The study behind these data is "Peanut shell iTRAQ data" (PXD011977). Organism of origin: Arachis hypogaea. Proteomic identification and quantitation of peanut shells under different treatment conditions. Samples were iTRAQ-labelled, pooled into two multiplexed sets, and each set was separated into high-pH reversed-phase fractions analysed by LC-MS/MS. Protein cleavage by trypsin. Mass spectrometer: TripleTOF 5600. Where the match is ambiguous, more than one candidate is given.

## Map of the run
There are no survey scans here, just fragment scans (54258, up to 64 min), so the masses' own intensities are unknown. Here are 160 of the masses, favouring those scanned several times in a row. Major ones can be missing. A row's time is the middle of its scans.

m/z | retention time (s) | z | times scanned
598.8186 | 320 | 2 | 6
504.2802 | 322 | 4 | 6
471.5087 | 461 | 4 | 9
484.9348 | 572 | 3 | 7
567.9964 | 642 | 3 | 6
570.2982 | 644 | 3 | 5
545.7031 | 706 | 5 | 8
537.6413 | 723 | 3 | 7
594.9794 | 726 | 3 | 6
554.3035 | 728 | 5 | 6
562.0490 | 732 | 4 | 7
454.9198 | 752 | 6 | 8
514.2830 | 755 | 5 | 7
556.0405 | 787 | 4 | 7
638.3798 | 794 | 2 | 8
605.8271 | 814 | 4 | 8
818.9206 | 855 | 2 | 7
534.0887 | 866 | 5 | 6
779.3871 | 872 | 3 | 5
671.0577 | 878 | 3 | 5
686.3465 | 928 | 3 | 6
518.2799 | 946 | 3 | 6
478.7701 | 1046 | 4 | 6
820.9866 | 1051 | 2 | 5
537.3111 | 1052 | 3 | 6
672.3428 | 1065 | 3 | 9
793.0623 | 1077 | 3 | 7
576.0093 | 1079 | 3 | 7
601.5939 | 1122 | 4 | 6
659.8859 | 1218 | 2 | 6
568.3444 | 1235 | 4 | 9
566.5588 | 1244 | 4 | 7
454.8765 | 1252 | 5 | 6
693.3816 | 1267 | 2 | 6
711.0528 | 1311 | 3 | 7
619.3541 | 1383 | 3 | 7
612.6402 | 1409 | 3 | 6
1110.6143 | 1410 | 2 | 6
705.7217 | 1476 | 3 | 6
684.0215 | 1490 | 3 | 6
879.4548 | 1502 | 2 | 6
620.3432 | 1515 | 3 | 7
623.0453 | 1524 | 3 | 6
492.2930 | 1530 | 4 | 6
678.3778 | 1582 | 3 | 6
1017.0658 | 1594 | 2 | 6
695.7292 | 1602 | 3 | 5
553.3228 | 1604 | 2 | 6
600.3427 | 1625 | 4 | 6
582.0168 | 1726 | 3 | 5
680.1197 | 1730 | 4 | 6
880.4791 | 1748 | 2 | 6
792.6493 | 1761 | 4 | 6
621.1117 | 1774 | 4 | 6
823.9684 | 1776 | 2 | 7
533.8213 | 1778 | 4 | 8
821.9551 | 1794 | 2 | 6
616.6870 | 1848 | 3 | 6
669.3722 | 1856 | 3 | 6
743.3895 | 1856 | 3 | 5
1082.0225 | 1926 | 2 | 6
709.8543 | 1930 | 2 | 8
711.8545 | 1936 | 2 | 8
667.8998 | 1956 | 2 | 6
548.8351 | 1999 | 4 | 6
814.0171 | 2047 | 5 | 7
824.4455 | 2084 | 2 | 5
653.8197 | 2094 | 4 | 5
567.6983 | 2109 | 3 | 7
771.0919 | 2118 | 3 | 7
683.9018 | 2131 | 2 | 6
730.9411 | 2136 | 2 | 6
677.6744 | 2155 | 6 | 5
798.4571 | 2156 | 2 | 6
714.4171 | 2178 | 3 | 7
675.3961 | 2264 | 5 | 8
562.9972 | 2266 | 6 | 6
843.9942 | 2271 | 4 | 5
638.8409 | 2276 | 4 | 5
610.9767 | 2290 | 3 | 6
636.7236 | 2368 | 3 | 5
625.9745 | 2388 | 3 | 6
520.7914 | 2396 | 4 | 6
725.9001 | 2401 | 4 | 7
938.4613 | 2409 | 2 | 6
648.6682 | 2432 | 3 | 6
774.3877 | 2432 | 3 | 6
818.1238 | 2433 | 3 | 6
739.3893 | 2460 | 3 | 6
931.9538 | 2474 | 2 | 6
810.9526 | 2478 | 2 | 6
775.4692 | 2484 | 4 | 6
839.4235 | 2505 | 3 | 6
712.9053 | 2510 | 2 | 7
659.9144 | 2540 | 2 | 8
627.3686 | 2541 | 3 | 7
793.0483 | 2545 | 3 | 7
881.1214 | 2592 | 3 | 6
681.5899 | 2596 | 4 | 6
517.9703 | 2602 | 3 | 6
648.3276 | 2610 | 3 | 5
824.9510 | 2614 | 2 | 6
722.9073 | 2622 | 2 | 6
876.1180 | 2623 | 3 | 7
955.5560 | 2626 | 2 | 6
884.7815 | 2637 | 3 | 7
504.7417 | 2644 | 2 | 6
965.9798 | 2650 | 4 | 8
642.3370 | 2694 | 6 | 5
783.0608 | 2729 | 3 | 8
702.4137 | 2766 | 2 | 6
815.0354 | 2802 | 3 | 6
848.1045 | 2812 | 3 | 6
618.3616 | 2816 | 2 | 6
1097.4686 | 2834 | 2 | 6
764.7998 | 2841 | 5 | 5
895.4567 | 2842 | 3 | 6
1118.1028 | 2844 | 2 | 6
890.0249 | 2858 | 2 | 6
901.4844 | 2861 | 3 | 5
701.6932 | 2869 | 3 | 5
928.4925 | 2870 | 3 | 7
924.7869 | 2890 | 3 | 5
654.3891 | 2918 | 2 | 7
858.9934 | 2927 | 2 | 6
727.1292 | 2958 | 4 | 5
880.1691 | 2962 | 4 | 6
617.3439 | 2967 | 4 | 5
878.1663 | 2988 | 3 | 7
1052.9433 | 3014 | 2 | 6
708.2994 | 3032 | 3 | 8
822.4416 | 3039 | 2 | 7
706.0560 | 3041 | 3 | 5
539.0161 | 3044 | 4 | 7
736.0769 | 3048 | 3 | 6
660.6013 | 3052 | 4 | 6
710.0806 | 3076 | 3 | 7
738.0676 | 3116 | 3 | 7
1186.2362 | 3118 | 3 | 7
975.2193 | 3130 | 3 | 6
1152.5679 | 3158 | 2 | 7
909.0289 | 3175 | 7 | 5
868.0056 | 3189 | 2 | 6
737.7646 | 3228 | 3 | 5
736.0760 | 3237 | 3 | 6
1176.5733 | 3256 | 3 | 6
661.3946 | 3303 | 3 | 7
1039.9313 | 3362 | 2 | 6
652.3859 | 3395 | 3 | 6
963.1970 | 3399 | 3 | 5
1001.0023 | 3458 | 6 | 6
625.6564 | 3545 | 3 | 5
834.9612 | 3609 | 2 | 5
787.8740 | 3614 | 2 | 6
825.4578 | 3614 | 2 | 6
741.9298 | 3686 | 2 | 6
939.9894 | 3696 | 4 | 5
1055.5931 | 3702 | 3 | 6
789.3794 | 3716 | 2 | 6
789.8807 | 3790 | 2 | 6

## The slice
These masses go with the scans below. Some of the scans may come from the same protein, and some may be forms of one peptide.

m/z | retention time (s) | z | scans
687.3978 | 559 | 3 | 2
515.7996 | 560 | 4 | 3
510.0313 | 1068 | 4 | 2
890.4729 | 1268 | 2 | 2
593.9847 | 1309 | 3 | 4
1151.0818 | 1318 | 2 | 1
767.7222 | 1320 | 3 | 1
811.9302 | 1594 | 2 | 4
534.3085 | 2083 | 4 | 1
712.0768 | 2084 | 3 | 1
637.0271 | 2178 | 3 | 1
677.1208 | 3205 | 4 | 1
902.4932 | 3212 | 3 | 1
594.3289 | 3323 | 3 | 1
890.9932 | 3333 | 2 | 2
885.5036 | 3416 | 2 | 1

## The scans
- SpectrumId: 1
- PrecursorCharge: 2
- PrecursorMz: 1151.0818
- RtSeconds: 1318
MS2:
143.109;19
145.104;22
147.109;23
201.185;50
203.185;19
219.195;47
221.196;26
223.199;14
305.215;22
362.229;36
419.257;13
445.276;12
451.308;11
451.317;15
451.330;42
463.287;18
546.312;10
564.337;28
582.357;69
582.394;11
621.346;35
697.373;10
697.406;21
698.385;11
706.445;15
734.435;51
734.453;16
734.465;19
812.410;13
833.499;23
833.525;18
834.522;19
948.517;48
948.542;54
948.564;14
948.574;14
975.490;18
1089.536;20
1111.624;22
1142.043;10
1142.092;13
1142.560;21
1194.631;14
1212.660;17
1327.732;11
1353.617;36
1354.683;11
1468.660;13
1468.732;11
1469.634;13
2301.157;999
Candidate: (itraq8)-GTTGIVDYTNYDDMK(itraq8)
Confidence: 99%
Source protein: RRM domain-containing protein (Ahy_A06g027043, A0A445CMI3)
Annotation:
- y1, 451.317
- y2, 582.357
- y3, 697.373
- y4, 812.410
- y5, 975.490
- y6, 1089.536
- y8, 1353.617
- y9, 1468.660
- b1, 362.229
- b2, 463.287
- b3, 564.337
- b4, 621.346
- b5, 734.435
- b6, 833.499
- b7, 948.542
- b9, 1212.660
- b2-H2O, 445.276
- b3-H2O, 546.312
- b9-H2O, 1194.631
- p-H2O²⁺, 1142.092
- p-NH3²⁺, 1142.560
- p, 2301.157
- cleaved tag, 305.215

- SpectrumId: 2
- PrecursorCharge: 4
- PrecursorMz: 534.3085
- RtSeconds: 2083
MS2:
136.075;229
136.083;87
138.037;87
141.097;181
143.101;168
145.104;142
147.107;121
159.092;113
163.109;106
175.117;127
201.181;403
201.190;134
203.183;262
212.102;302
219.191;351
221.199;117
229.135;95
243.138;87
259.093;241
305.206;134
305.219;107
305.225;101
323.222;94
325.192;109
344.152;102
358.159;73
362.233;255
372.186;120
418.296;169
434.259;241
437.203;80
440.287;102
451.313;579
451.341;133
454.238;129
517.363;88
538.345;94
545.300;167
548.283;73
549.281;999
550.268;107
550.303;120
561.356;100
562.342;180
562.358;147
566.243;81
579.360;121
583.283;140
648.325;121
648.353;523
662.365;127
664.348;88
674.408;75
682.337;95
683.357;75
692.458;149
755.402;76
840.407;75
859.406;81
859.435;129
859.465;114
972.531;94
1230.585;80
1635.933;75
Candidate: (itraq8)-EDVPNLEEVIIQK(itraq8)
Confidence: 99%
Source protein: soluble epoxide hydrolase (Ahy_B08g089701, A0A444XYN2)
Annotation:
- y1, 451.313
- y3, 692.458
- b1, 434.259
- b2, 549.281
- b3, 648.353
- b5, 859.435
- b6, 972.531
- y2-NH3, 562.358
- EEV internal, 358.159
- PNLEEV internal, 682.337

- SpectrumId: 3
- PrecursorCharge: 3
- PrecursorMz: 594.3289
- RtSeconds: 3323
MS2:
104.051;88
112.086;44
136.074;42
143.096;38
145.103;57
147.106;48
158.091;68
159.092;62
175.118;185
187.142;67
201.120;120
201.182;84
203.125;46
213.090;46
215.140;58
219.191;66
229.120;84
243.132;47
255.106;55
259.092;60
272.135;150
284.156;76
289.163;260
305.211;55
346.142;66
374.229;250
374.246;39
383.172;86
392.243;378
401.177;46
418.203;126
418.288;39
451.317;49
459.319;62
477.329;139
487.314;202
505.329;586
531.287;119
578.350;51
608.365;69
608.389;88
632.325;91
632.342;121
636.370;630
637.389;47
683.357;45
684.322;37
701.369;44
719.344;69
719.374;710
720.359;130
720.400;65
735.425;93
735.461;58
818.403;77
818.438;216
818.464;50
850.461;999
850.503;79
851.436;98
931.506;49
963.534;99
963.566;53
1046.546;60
Candidate: (itraq8)-SLMVDLVSTLENR
Confidence: 99%
Source protein: red chlorophyll catabolite reductase (Ahy_B07g088838, A0A444YFJ2)
Annotation:
- y1, 175.118
- y2, 289.163
- y3, 418.203
- y4, 531.287
- y5, 632.342
- y6, 719.374
- y7, 818.438
- y8, 931.506
- y9, 1046.546
- b1, 392.243
- b2, 505.329
- b3, 636.370
- b4, 735.425
- b5, 850.461
- b6, 963.534
- y1-NH3, 158.091
- y2-NH3, 272.135
- y3-NH3, 401.177
- y6-H2O, 701.369
- b2-H2O, 487.314
- a2, 477.329
- a3, 608.365
- TL-CO internal, 187.142
- TL internal, 215.140
- LE internal, 243.132
- MVD internal, 346.142
- Imm-M, 104.051
- Imm-R-NH3, 112.086
- cleaved tag, 305.211

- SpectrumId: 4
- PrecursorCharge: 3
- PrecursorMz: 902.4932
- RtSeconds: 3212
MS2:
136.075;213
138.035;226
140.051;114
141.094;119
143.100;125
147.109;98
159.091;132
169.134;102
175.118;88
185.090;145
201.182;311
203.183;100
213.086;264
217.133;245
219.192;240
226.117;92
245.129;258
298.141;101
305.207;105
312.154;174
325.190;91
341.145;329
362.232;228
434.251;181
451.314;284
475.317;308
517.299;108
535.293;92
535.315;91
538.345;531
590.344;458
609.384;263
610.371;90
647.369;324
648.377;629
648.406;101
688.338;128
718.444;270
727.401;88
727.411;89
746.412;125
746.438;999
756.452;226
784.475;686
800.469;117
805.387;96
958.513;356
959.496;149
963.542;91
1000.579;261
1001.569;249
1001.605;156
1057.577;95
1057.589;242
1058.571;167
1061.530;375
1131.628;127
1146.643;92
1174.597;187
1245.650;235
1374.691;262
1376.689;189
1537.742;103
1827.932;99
Candidate: (itraq8)-ETLPSWLSPQDLAYYVSK(itraq8)
Confidence: 90%
Source protein: soluble epoxide hydrolase (Ahy_B08g089701, A0A444XYN2)
Annotation:
- y1, 451.314
- y2, 538.345
- y4, 800.469
- y5, 963.542
- b1, 434.251
- b2, 535.293
- b3, 648.377
- b7, 1131.628
- y8-NH3, 1245.650
- b2-H2O, 517.299
- b4-H2O, 727.411
- PQD internal, 341.145
- Imm-Y, 136.075
- Imm-W, 159.091

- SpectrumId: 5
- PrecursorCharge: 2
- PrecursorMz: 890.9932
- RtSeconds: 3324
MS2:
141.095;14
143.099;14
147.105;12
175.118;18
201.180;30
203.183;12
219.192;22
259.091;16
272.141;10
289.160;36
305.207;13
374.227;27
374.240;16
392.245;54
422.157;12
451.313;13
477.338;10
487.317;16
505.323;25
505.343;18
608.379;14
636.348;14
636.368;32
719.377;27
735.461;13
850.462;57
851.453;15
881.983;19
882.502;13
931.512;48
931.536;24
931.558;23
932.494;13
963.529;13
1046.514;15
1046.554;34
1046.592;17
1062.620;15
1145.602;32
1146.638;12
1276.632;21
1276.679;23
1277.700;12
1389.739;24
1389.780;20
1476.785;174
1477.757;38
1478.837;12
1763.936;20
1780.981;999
Same neutral mass as scan 3, at another charge and at about the same time. The peaks in common include scan 3's b2, b3, b5, y1, y2, y6, y8 and y9.
Candidate: (itraq8)-SLMVDLVSTLENR
Confidence: 99%
Source protein: red chlorophyll catabolite reductase (Ahy_B07g088838, A0A444YFJ2)
Annotation:
- y1, 175.118
- y2, 289.160
- y6, 719.377
- y8, 931.512
- y9, 1046.554
- y10, 1145.602
- y11, 1276.679
- y12, 1389.739
- b1, 392.245
- b2, 505.323
- b3, 636.368
- b5, 850.462
- b7, 1062.620
- b2-H2O, 487.317
- a2, 477.338
- a3, 608.379
- p-H2O²⁺, 881.983
- p, 1780.981

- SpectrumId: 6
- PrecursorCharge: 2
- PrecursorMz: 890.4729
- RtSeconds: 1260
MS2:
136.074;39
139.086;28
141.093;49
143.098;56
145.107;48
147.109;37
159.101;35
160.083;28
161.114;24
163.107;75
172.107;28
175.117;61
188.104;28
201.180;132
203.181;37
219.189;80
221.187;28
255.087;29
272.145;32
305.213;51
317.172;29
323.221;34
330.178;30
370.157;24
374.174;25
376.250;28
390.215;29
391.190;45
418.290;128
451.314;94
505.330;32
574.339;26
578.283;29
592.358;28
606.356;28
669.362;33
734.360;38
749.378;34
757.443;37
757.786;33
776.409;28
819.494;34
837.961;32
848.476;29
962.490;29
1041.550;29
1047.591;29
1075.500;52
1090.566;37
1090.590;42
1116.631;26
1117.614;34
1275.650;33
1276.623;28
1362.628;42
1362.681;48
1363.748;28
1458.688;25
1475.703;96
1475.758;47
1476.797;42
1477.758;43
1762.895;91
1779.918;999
Candidate: (itraq8)-LSSINVENVETN(deam)R
Confidence: 80%
Source protein: Fructose-bisphosphate aldolase (Ahy_A07g032979, T2B9M0), if the peptide is right
Annotation:
- y1, 175.117
- y3, 391.190
- y9, 1075.500
- y12, 1362.628
- b1, 418.290
- b2, 505.330
- b3, 592.358
- b5, 819.494
- b7, 1047.591
- y3-NH3, 374.174
- b3-H2O, 574.339
- p, 1779.918
- cleaved tag, 305.213

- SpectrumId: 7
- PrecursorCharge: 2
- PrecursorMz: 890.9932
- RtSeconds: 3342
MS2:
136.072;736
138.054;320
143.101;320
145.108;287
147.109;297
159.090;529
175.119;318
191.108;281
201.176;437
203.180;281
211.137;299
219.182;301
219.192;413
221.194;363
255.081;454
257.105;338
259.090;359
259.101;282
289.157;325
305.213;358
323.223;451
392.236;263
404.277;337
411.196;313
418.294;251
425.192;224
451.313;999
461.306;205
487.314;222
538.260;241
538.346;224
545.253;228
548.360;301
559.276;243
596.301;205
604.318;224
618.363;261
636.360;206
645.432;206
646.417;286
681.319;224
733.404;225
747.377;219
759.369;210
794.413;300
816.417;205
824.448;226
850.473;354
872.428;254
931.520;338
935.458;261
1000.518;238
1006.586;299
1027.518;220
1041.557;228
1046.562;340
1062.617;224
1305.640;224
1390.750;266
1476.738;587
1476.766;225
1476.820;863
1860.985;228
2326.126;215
The same precursor as scan 5 and at about the same time. The peaks in common include that scan's b3, b5, b7, y1, y2, y8 and y9.
Candidate: (itraq8)-SLMVDLVSTLENR
Confidence: 90%
Source protein: red chlorophyll catabolite reductase (Ahy_B07g088838, A0A444YFJ2)
Annotation:
- y1, 175.119
- y2, 289.157
- y8, 931.520
- y9, 1046.562
- b3, 636.360
- b5, 850.473
- b7, 1062.617
- b2-H2O, 487.314
- b3-H2O, 618.363
- cleaved tag, 305.213

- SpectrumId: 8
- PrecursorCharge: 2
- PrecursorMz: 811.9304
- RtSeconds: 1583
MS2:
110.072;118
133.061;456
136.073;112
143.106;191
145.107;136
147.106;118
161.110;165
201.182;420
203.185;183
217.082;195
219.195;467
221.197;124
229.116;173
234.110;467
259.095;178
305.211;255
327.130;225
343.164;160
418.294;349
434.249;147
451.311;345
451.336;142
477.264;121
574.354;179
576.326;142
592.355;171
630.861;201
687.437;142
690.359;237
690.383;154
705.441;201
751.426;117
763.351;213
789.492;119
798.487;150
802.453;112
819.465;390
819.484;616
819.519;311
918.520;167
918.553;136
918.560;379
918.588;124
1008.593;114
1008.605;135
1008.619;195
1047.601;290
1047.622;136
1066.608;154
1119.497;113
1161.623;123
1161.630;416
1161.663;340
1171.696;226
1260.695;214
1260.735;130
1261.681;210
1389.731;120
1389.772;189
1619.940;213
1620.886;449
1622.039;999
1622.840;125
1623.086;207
Candidate: (itraq8)-LSSINVENVETN
Confidence: 99%
Source protein: Fructose-bisphosphate aldolase (Ahy_A07g032979, T2B9M0)
Annotation:
- y1, 133.061
- y2, 234.110
- b1, 418.294
- b3, 592.355
- b4, 705.441
- b5, 819.484
- b6, 918.553
- b7, 1047.601
- b8, 1161.630
- b9, 1260.695
- b10, 1389.772
- y2-NH3, 217.082
- b3-H2O, 574.354
- b4-H2O, 687.437
- b5-NH3, 802.453
- p, 1622.840
- cleaved tag, 305.211

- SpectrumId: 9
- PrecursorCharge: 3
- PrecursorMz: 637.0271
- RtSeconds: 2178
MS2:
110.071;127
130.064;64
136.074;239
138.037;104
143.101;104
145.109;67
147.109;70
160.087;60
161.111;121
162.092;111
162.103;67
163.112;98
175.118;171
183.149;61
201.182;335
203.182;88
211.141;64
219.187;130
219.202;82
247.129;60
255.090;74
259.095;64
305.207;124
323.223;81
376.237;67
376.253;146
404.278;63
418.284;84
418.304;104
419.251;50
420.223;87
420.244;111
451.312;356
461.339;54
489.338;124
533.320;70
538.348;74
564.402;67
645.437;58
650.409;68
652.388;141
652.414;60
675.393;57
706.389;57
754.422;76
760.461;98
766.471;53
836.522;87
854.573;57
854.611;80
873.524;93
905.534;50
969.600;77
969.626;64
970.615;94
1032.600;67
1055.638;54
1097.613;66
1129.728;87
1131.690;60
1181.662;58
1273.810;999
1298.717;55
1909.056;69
Candidate: unassigned

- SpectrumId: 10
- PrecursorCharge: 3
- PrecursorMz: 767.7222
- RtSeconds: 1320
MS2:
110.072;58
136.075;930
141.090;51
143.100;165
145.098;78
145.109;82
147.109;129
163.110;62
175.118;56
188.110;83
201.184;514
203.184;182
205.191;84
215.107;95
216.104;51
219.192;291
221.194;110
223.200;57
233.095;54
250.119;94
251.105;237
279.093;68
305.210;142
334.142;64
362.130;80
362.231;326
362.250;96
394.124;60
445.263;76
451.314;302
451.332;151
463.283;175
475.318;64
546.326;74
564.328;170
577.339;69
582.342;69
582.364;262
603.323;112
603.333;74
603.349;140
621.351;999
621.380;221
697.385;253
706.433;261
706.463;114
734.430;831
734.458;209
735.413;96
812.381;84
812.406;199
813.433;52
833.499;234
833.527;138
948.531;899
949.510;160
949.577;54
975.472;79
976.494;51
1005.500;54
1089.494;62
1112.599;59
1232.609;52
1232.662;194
The same neutral mass as scan 1, at another charge and at about the same time. Shared peaks include that scan's b5, b6, b7, y1, y2, y3, y4 and y5.
Candidate: (itraq8)-GTTGIVDYTNYDDMK(itraq8)
Confidence: 99%
Source protein: RRM domain-containing protein (Ahy_A06g027043, A0A445CMI3)
Annotation:
- y1, 451.314
- y2, 582.364
- y3, 697.385
- y4, 812.406
- y5, 975.472
- b1, 362.231
- b2, 463.283
- b3, 564.328
- b4, 621.351
- b5, 734.430
- b6, 833.499
- b7, 948.531
- b2-H2O, 445.263
- b3-H2O, 546.326
- b4-H2O, 603.333
- a5, 706.433
- YDD internal, 394.124
- Imm-Y, 136.075
- cleaved tag, 305.210

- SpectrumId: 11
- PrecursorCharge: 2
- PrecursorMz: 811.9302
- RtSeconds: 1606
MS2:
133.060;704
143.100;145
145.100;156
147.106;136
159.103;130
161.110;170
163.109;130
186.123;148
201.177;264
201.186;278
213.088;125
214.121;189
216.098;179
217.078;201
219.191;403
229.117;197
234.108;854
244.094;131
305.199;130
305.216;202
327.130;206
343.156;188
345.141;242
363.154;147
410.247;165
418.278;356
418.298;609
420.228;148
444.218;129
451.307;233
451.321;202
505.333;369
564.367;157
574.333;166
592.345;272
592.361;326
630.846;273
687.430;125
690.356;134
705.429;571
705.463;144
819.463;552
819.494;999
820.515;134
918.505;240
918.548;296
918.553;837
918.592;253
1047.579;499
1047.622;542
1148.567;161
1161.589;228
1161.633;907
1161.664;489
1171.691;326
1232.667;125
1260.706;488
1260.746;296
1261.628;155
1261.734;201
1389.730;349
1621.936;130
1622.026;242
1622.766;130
The same precursor as scan 8 and at about the same time. Recurring here: scan 8's b3, b5, b6, b7, b8, b9, y1 and y2.
Candidate: (itraq8)-LSSINVENVETN
Confidence: 99%
Source protein: Fructose-bisphosphate aldolase (Ahy_A07g032979, T2B9M0)
Annotation:
- y1, 133.060
- y2, 234.108
- y3, 363.154
- b1, 418.298
- b2, 505.333
- b3, 592.361
- b5, 819.494
- b6, 918.553
- b7, 1047.579
- b8, 1161.633
- b9, 1260.706
- b10, 1389.730
- y2-H2O, 216.098
- y2-NH3, 217.078
- y3-H2O, 345.141
- b4-H2O, 687.430
- a3, 564.367
- VE internal, 229.117
- EN internal, 244.094

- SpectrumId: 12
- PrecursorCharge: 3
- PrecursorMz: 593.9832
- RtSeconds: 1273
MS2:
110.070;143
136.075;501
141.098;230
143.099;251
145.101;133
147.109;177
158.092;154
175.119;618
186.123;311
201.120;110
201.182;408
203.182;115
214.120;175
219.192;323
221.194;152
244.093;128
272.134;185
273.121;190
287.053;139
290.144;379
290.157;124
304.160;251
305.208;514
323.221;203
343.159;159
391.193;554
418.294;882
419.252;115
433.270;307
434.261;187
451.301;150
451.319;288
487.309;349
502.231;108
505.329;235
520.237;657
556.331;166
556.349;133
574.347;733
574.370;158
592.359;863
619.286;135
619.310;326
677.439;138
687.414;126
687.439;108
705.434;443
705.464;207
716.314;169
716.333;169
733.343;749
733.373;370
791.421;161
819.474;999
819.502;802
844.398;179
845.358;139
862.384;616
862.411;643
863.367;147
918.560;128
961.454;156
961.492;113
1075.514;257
Against scan 8, this peptide measures about 157.08 Da heavier. Shared peaks include that scan's b1, b3, b4, b5 and b6. Moved by the same mass: that scan's y1 to 290.144 (y2 here), y2 to 391.193 (y3 here).
Candidate: (itraq8)-LSSINVENVETN(deam)R
Confidence: 98%
Source protein: Fructose-bisphosphate aldolase (Ahy_A07g032979, T2B9M0)
Annotation:
- y1, 175.119
- y2, 290.144
- y3, 391.193
- y4, 520.237
- y5, 619.310
- y6, 733.343
- y7, 862.384
- y8, 961.454
- y9, 1075.514
- b1, 418.294
- b2, 505.329
- b3, 592.359
- b4, 705.434
- b5, 819.474
- b6, 918.560
- y1-NH3, 158.092
- y2-H2O, 272.134
- y2-NH3, 273.121
- y4-H2O, 502.231
- y6-NH3, 716.314
- y7-NH3, 845.358
- b2-H2O, 487.309
- b3-H2O, 574.347
- b4-H2O, 687.439
- NV-CO internal, 186.123
- NV internal, 214.120
- EN internal, 244.093
- NVE internal, 343.159

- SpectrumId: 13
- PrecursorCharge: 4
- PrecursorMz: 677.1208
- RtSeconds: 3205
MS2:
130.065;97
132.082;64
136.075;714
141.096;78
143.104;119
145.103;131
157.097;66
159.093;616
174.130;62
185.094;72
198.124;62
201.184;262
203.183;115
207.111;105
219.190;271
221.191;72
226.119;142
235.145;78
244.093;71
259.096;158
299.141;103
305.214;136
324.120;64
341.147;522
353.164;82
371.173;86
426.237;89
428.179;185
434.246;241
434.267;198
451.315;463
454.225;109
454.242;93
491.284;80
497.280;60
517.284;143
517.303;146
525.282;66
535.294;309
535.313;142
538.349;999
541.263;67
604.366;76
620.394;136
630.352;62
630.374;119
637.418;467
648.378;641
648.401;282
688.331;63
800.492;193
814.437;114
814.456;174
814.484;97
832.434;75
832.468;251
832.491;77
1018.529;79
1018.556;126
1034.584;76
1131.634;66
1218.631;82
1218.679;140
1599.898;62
Same neutral mass as scan 4, in a different charge state and at about the same time. Shared peaks include scan 4's b2, b3, b7, y1 and y2.
Candidate: (itraq8)-ETLPSWLSPQDLAYYVSK(itraq8)
Confidence: 99%
Source protein: soluble epoxide hydrolase (Ahy_B08g089701, A0A444XYN2)
Annotation:
- y1, 451.315
- y2, 538.349
- y3, 637.418
- y4, 800.492
- y6, 1034.584
- b2, 535.294
- b3, 648.378
- b5, 832.468
- b6, 1018.556
- b7, 1131.634
- b8, 1218.679
- b2-H2O, 517.284
- b3-H2O, 630.374
- b5-H2O, 814.456
- a3, 620.394
- PS-CO internal, 157.097
- PS internal, 185.094
- PQ-CO internal, 198.124
- PQ internal, 226.119
- QD internal, 244.093
- PQD internal, 341.147
- PSW internal, 371.173
- LSPQ internal, 426.237
- SPQD internal, 428.179
- PQDLAY internal, 688.331
- Imm-Y, 136.075
- Imm-W, 159.093
- cleaved tag, 305.214

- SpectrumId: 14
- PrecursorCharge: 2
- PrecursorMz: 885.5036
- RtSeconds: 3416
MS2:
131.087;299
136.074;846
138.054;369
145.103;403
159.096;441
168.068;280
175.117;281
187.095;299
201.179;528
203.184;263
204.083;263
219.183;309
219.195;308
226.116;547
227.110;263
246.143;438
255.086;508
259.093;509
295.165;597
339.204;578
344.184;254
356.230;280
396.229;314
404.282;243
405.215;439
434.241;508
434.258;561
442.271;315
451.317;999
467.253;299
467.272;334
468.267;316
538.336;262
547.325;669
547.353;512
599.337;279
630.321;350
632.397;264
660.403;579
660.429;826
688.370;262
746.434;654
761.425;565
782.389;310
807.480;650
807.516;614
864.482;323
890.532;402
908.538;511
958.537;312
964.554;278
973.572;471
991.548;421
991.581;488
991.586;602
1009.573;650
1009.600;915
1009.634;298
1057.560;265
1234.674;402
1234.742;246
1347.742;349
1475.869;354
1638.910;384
Candidate: (itraq8)-ELLFTTPGALQYL
Confidence: 99%
Source protein: Fructose-bisphosphate aldolase (Ahy_A07g032979, T2B9M0)
Annotation:
- y2, 295.165
- y7, 761.425
- b1, 434.258
- b3, 660.429
- b4, 807.480
- b5, 908.538
- b6, 1009.600
- b9, 1234.674
- b11, 1475.869
- b12, 1638.910
- y3-H2O, 405.215
- b5-H2O, 890.532
- b6-H2O, 991.581
- PGAL internal, 339.204
- Imm-Y, 136.074

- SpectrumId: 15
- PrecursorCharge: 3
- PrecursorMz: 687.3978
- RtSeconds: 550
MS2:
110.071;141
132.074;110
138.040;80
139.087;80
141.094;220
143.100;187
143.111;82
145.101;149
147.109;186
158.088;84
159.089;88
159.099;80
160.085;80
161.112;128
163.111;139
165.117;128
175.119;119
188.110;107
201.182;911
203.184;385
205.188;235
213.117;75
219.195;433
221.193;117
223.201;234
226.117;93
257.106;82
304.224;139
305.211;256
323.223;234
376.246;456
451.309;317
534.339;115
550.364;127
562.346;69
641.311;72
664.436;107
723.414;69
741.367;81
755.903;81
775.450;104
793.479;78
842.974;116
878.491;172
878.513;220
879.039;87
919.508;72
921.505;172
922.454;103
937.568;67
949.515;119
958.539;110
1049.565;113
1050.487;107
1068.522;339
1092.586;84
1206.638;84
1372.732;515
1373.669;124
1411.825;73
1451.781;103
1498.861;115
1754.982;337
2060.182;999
Candidate: (itraq8)-AWSGK(itraq8)EENVK(itraq8)
Confidence: 90%
Source protein: Fructose-bisphosphate aldolase (Ahy_A07g032979, T2B9M0)
Annotation:
- y1, 451.309
- y3, 664.436
- y4, 793.479
- y7, 1411.825
- y8, 1498.861
- y9²⁺, 842.974
- b1, 376.246
- b8²⁺, 755.903
- y4-H2O, 775.450
- a2, 534.339
- p, 2060.182
- Imm-W, 159.089
- cleaved tag, 305.211

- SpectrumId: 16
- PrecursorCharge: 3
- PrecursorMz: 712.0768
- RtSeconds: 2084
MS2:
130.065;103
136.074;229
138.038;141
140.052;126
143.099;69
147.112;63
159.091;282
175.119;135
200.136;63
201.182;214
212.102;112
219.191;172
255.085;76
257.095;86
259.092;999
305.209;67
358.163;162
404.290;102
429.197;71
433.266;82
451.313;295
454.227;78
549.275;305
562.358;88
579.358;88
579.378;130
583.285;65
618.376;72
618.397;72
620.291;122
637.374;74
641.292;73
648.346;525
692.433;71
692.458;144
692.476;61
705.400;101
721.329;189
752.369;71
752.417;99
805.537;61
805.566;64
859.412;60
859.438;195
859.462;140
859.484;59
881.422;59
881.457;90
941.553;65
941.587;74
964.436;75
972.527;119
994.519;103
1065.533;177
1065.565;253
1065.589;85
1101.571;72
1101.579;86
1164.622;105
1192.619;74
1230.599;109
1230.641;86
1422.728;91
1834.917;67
The same neutral mass as scan 2, in a different charge state and at about the same time. The peaks in common include that scan's b2, b3, b5, b6, y1 and y3.
Candidate: (itraq8)-EDVPNLEEVIIQK(itraq8)
Confidence: 99%
Source protein: soluble epoxide hydrolase (Ahy_B08g089701, A0A444XYN2)
Annotation:
- y1, 451.313
- y2, 579.378
- y3, 692.458
- y4, 805.537
- b2, 549.275
- b3, 648.346
- b5, 859.438
- b6, 972.527
- b7, 1101.571
- b8, 1230.599
- y2-NH3, 562.358
- PNLE internal, 454.227
- cleaved tag, 305.209

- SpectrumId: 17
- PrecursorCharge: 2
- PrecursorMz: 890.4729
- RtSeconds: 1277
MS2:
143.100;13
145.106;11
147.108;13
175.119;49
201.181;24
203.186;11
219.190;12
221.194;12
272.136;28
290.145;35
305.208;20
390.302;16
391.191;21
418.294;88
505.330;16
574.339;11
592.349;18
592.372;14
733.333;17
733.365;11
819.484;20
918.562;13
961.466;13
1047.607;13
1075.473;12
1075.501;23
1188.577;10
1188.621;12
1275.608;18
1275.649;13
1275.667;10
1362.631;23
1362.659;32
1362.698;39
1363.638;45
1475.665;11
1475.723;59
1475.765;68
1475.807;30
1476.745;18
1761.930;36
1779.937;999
Same neutral mass as scan 12, at another charge and at about the same time. Recurring here: scan 12's b3, b5, b6, y1, y2, y3, y8 and y9.
Candidate: (itraq8)-LSSINVENVETN(deam)R
Confidence: 98%
Source protein: Fructose-bisphosphate aldolase (Ahy_A07g032979, T2B9M0)
Annotation:
- y1, 175.119
- y2, 290.145
- y3, 391.191
- y8, 961.466
- y9, 1075.501
- y10, 1188.577
- y11, 1275.608
- y12, 1362.659
- b1, 418.294
- b2, 505.330
- b3, 592.372
- b5, 819.484
- b6, 918.562
- b7, 1047.607
- y2-H2O, 272.136
- b3-H2O, 574.339
- a1, 390.302
- p, 1779.937

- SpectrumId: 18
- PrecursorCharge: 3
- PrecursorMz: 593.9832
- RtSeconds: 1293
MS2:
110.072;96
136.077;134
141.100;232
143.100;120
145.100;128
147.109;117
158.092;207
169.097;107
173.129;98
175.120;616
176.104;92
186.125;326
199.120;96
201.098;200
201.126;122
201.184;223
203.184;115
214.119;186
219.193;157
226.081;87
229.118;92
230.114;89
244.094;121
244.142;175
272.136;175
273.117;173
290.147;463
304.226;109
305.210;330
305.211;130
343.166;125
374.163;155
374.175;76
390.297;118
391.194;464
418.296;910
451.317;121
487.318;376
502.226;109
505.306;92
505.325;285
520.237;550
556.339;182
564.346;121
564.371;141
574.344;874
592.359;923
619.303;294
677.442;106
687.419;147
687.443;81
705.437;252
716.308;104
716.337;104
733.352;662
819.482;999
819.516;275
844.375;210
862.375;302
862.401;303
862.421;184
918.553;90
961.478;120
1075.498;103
The same precursor as scan 12 and at about the same time. Recurring here: that scan's y1, y2, y3, y4, y5, y6, y7 and y9.
Candidate: (itraq8)-LSSINVENVETN(deam)R
Confidence: 98%
Source protein: Fructose-bisphosphate aldolase (Ahy_A07g032979, T2B9M0)
Annotation:
- y1, 175.120
- y2, 290.147
- y3, 391.194
- y4, 520.237
- y5, 619.303
- y6, 733.352
- y7, 862.401
- y9, 1075.498
- b1, 418.296
- b2, 505.325
- b3, 592.359
- b4, 705.437
- b5, 819.482
- b6, 918.553
- y1-NH3, 158.092
- y2-H2O, 272.136
- y2-NH3, 273.117
- y3-NH3, 374.163
- y4-H2O, 502.226
- y6-NH3, 716.308
- y7-H2O, 844.375
- b2-H2O, 487.318
- b3-H2O, 574.344
- b4-H2O, 687.443
- a1, 390.297
- a3, 564.371
- NV-CO internal, 186.125
- NV internal, 214.119
- EN-H2O internal, 226.081
- VE internal, 229.118
- EN internal, 244.094
- cleaved tag, 305.211

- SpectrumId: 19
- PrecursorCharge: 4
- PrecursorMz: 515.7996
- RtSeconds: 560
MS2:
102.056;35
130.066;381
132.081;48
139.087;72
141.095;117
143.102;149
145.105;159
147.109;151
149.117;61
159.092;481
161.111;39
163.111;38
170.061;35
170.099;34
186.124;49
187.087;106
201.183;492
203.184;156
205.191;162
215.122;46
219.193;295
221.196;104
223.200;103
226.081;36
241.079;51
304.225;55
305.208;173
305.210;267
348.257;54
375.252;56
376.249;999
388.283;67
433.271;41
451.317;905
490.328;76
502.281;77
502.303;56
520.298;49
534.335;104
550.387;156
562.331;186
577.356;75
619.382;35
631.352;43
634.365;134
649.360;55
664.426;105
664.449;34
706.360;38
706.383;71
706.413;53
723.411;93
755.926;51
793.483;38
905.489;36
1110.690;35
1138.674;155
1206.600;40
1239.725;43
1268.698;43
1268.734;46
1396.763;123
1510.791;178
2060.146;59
The same neutral mass as scan 15, at another charge and at about the same time. Shared peaks include that scan's b1, y1, y3 and y4.
Candidate: (itraq8)-AWSGK(itraq8)EENVK(itraq8)
Confidence: 99%
Source protein: Fructose-bisphosphate aldolase (Ahy_A07g032979, T2B9M0)
Annotation:
- y1, 451.317
- y2, 550.387
- y3, 664.426
- y4, 793.483
- y7²⁺, 706.413
- b1, 376.249
- b2, 562.331
- b3, 649.360
- b4, 706.383
- b5, 1138.674
- b6²⁺, 634.365
- b7, 1396.763
- b8, 1510.791
- y5-NH3, 905.489
- b3-H2O, 631.352
- a1, 348.257
- a2, 534.335
- a5, 1110.690
- GK(itraq8) internal, 490.328
- SGK(itraq8) internal, 577.356
- Imm-E, 102.056
- Imm-W, 159.092
- cleaved tag, 305.210

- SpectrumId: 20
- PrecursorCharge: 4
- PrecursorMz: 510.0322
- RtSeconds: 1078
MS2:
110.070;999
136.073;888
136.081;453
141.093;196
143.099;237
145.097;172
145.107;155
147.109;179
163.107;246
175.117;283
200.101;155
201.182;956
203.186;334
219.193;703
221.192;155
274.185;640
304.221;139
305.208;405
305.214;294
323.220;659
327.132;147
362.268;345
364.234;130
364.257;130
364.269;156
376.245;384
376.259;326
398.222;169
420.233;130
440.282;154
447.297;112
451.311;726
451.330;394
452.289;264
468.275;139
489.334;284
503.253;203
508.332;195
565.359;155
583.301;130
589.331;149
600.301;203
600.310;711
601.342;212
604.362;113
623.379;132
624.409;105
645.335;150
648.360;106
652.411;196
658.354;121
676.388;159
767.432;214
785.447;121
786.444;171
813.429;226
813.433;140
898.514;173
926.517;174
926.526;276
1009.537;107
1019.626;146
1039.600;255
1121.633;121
Candidate: (itraq8)-FHSHLLPSTLPNDVR
Confidence: 99%
Source protein: a variant or close relative of red chlorophyll catabolite reductase (Ahy_B07g088838, A0A444YFJ2)
Annotation:
- y1, 175.117
- y2, 274.185
- y4, 503.253
- y5, 600.310
- b1, 452.289
- b2, 589.331
- b4, 813.433
- b5, 926.517
- b6, 1039.600
- b3-H2O, 658.354
- a5, 898.514
- PND internal, 327.132
- HLL internal, 364.234
- Imm-H, 110.070
- cleaved tag, 305.214

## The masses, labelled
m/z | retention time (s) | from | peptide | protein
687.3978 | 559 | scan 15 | (itraq8)-AWSGK(itraq8)EENVK(itraq8) | Fructose-bisphosphate aldolase (T2B9M0)
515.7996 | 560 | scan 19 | (itraq8)-AWSGK(itraq8)EENVK(itraq8) | Fructose-bisphosphate aldolase (T2B9M0)
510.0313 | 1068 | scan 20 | (itraq8)-FHSHLLPSTLPNDVR | a variant or close relative of red chlorophyll catabolite reductase (A0A444YFJ2)
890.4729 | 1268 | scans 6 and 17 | (itraq8)-LSSINVENVETN(deam)R | Fructose-bisphosphate aldolase (T2B9M0)
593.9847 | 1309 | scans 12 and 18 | (itraq8)-LSSINVENVETN(deam)R | Fructose-bisphosphate aldolase (T2B9M0)
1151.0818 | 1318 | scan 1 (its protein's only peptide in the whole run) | (itraq8)-GTTGIVDYTNYDDMK(itraq8) | RRM domain-containing protein (A0A445CMI3) (rests on one peptide)
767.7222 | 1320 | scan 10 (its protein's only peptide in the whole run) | (itraq8)-GTTGIVDYTNYDDMK(itraq8) | RRM domain-containing protein (A0A445CMI3) (rests on one peptide)
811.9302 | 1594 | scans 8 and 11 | (itraq8)-LSSINVENVETN | Fructose-bisphosphate aldolase (T2B9M0)
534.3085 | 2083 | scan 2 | (itraq8)-EDVPNLEEVIIQK(itraq8) | soluble epoxide hydrolase (A0A444XYN2)
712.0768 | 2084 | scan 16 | (itraq8)-EDVPNLEEVIIQK(itraq8) | soluble epoxide hydrolase (A0A444XYN2)
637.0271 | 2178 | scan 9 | not assigned | -
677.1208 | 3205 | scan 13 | (itraq8)-ETLPSWLSPQDLAYYVSK(itraq8) | soluble epoxide hydrolase (A0A444XYN2)
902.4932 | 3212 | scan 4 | (itraq8)-ETLPSWLSPQDLAYYVSK(itraq8) | soluble epoxide hydrolase (A0A444XYN2)
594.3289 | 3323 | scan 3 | (itraq8)-SLMVDLVSTLENR | red chlorophyll catabolite reductase (A0A444YFJ2)
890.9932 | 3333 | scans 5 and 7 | (itraq8)-SLMVDLVSTLENR | red chlorophyll catabolite reductase (A0A444YFJ2)
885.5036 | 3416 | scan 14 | (itraq8)-ELLFTTPGALQYL | Fructose-bisphosphate aldolase (T2B9M0)

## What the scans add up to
- Scans 2, 4, 13 and 16: 2 peptides of soluble epoxide hydrolase (Ahy_B08g089701, A0A444XYN2). These scans cover residues 202-219 and 281-293 of its 318 residues.
- Scans 3, 5, 7 and 20: 2 peptides of red chlorophyll catabolite reductase (Ahy_B07g088838, A0A444YFJ2) or of its close relatives.
- Scans 8, 11, 12, 14, 15, 17, 18 and 19: 4 peptides of Fructose-bisphosphate aldolase (Ahy_A07g032979, T2B9M0). These scans cover residues 40-52, 57-69 and 307-316 of its 358 residues. Scan 6 may belong here too.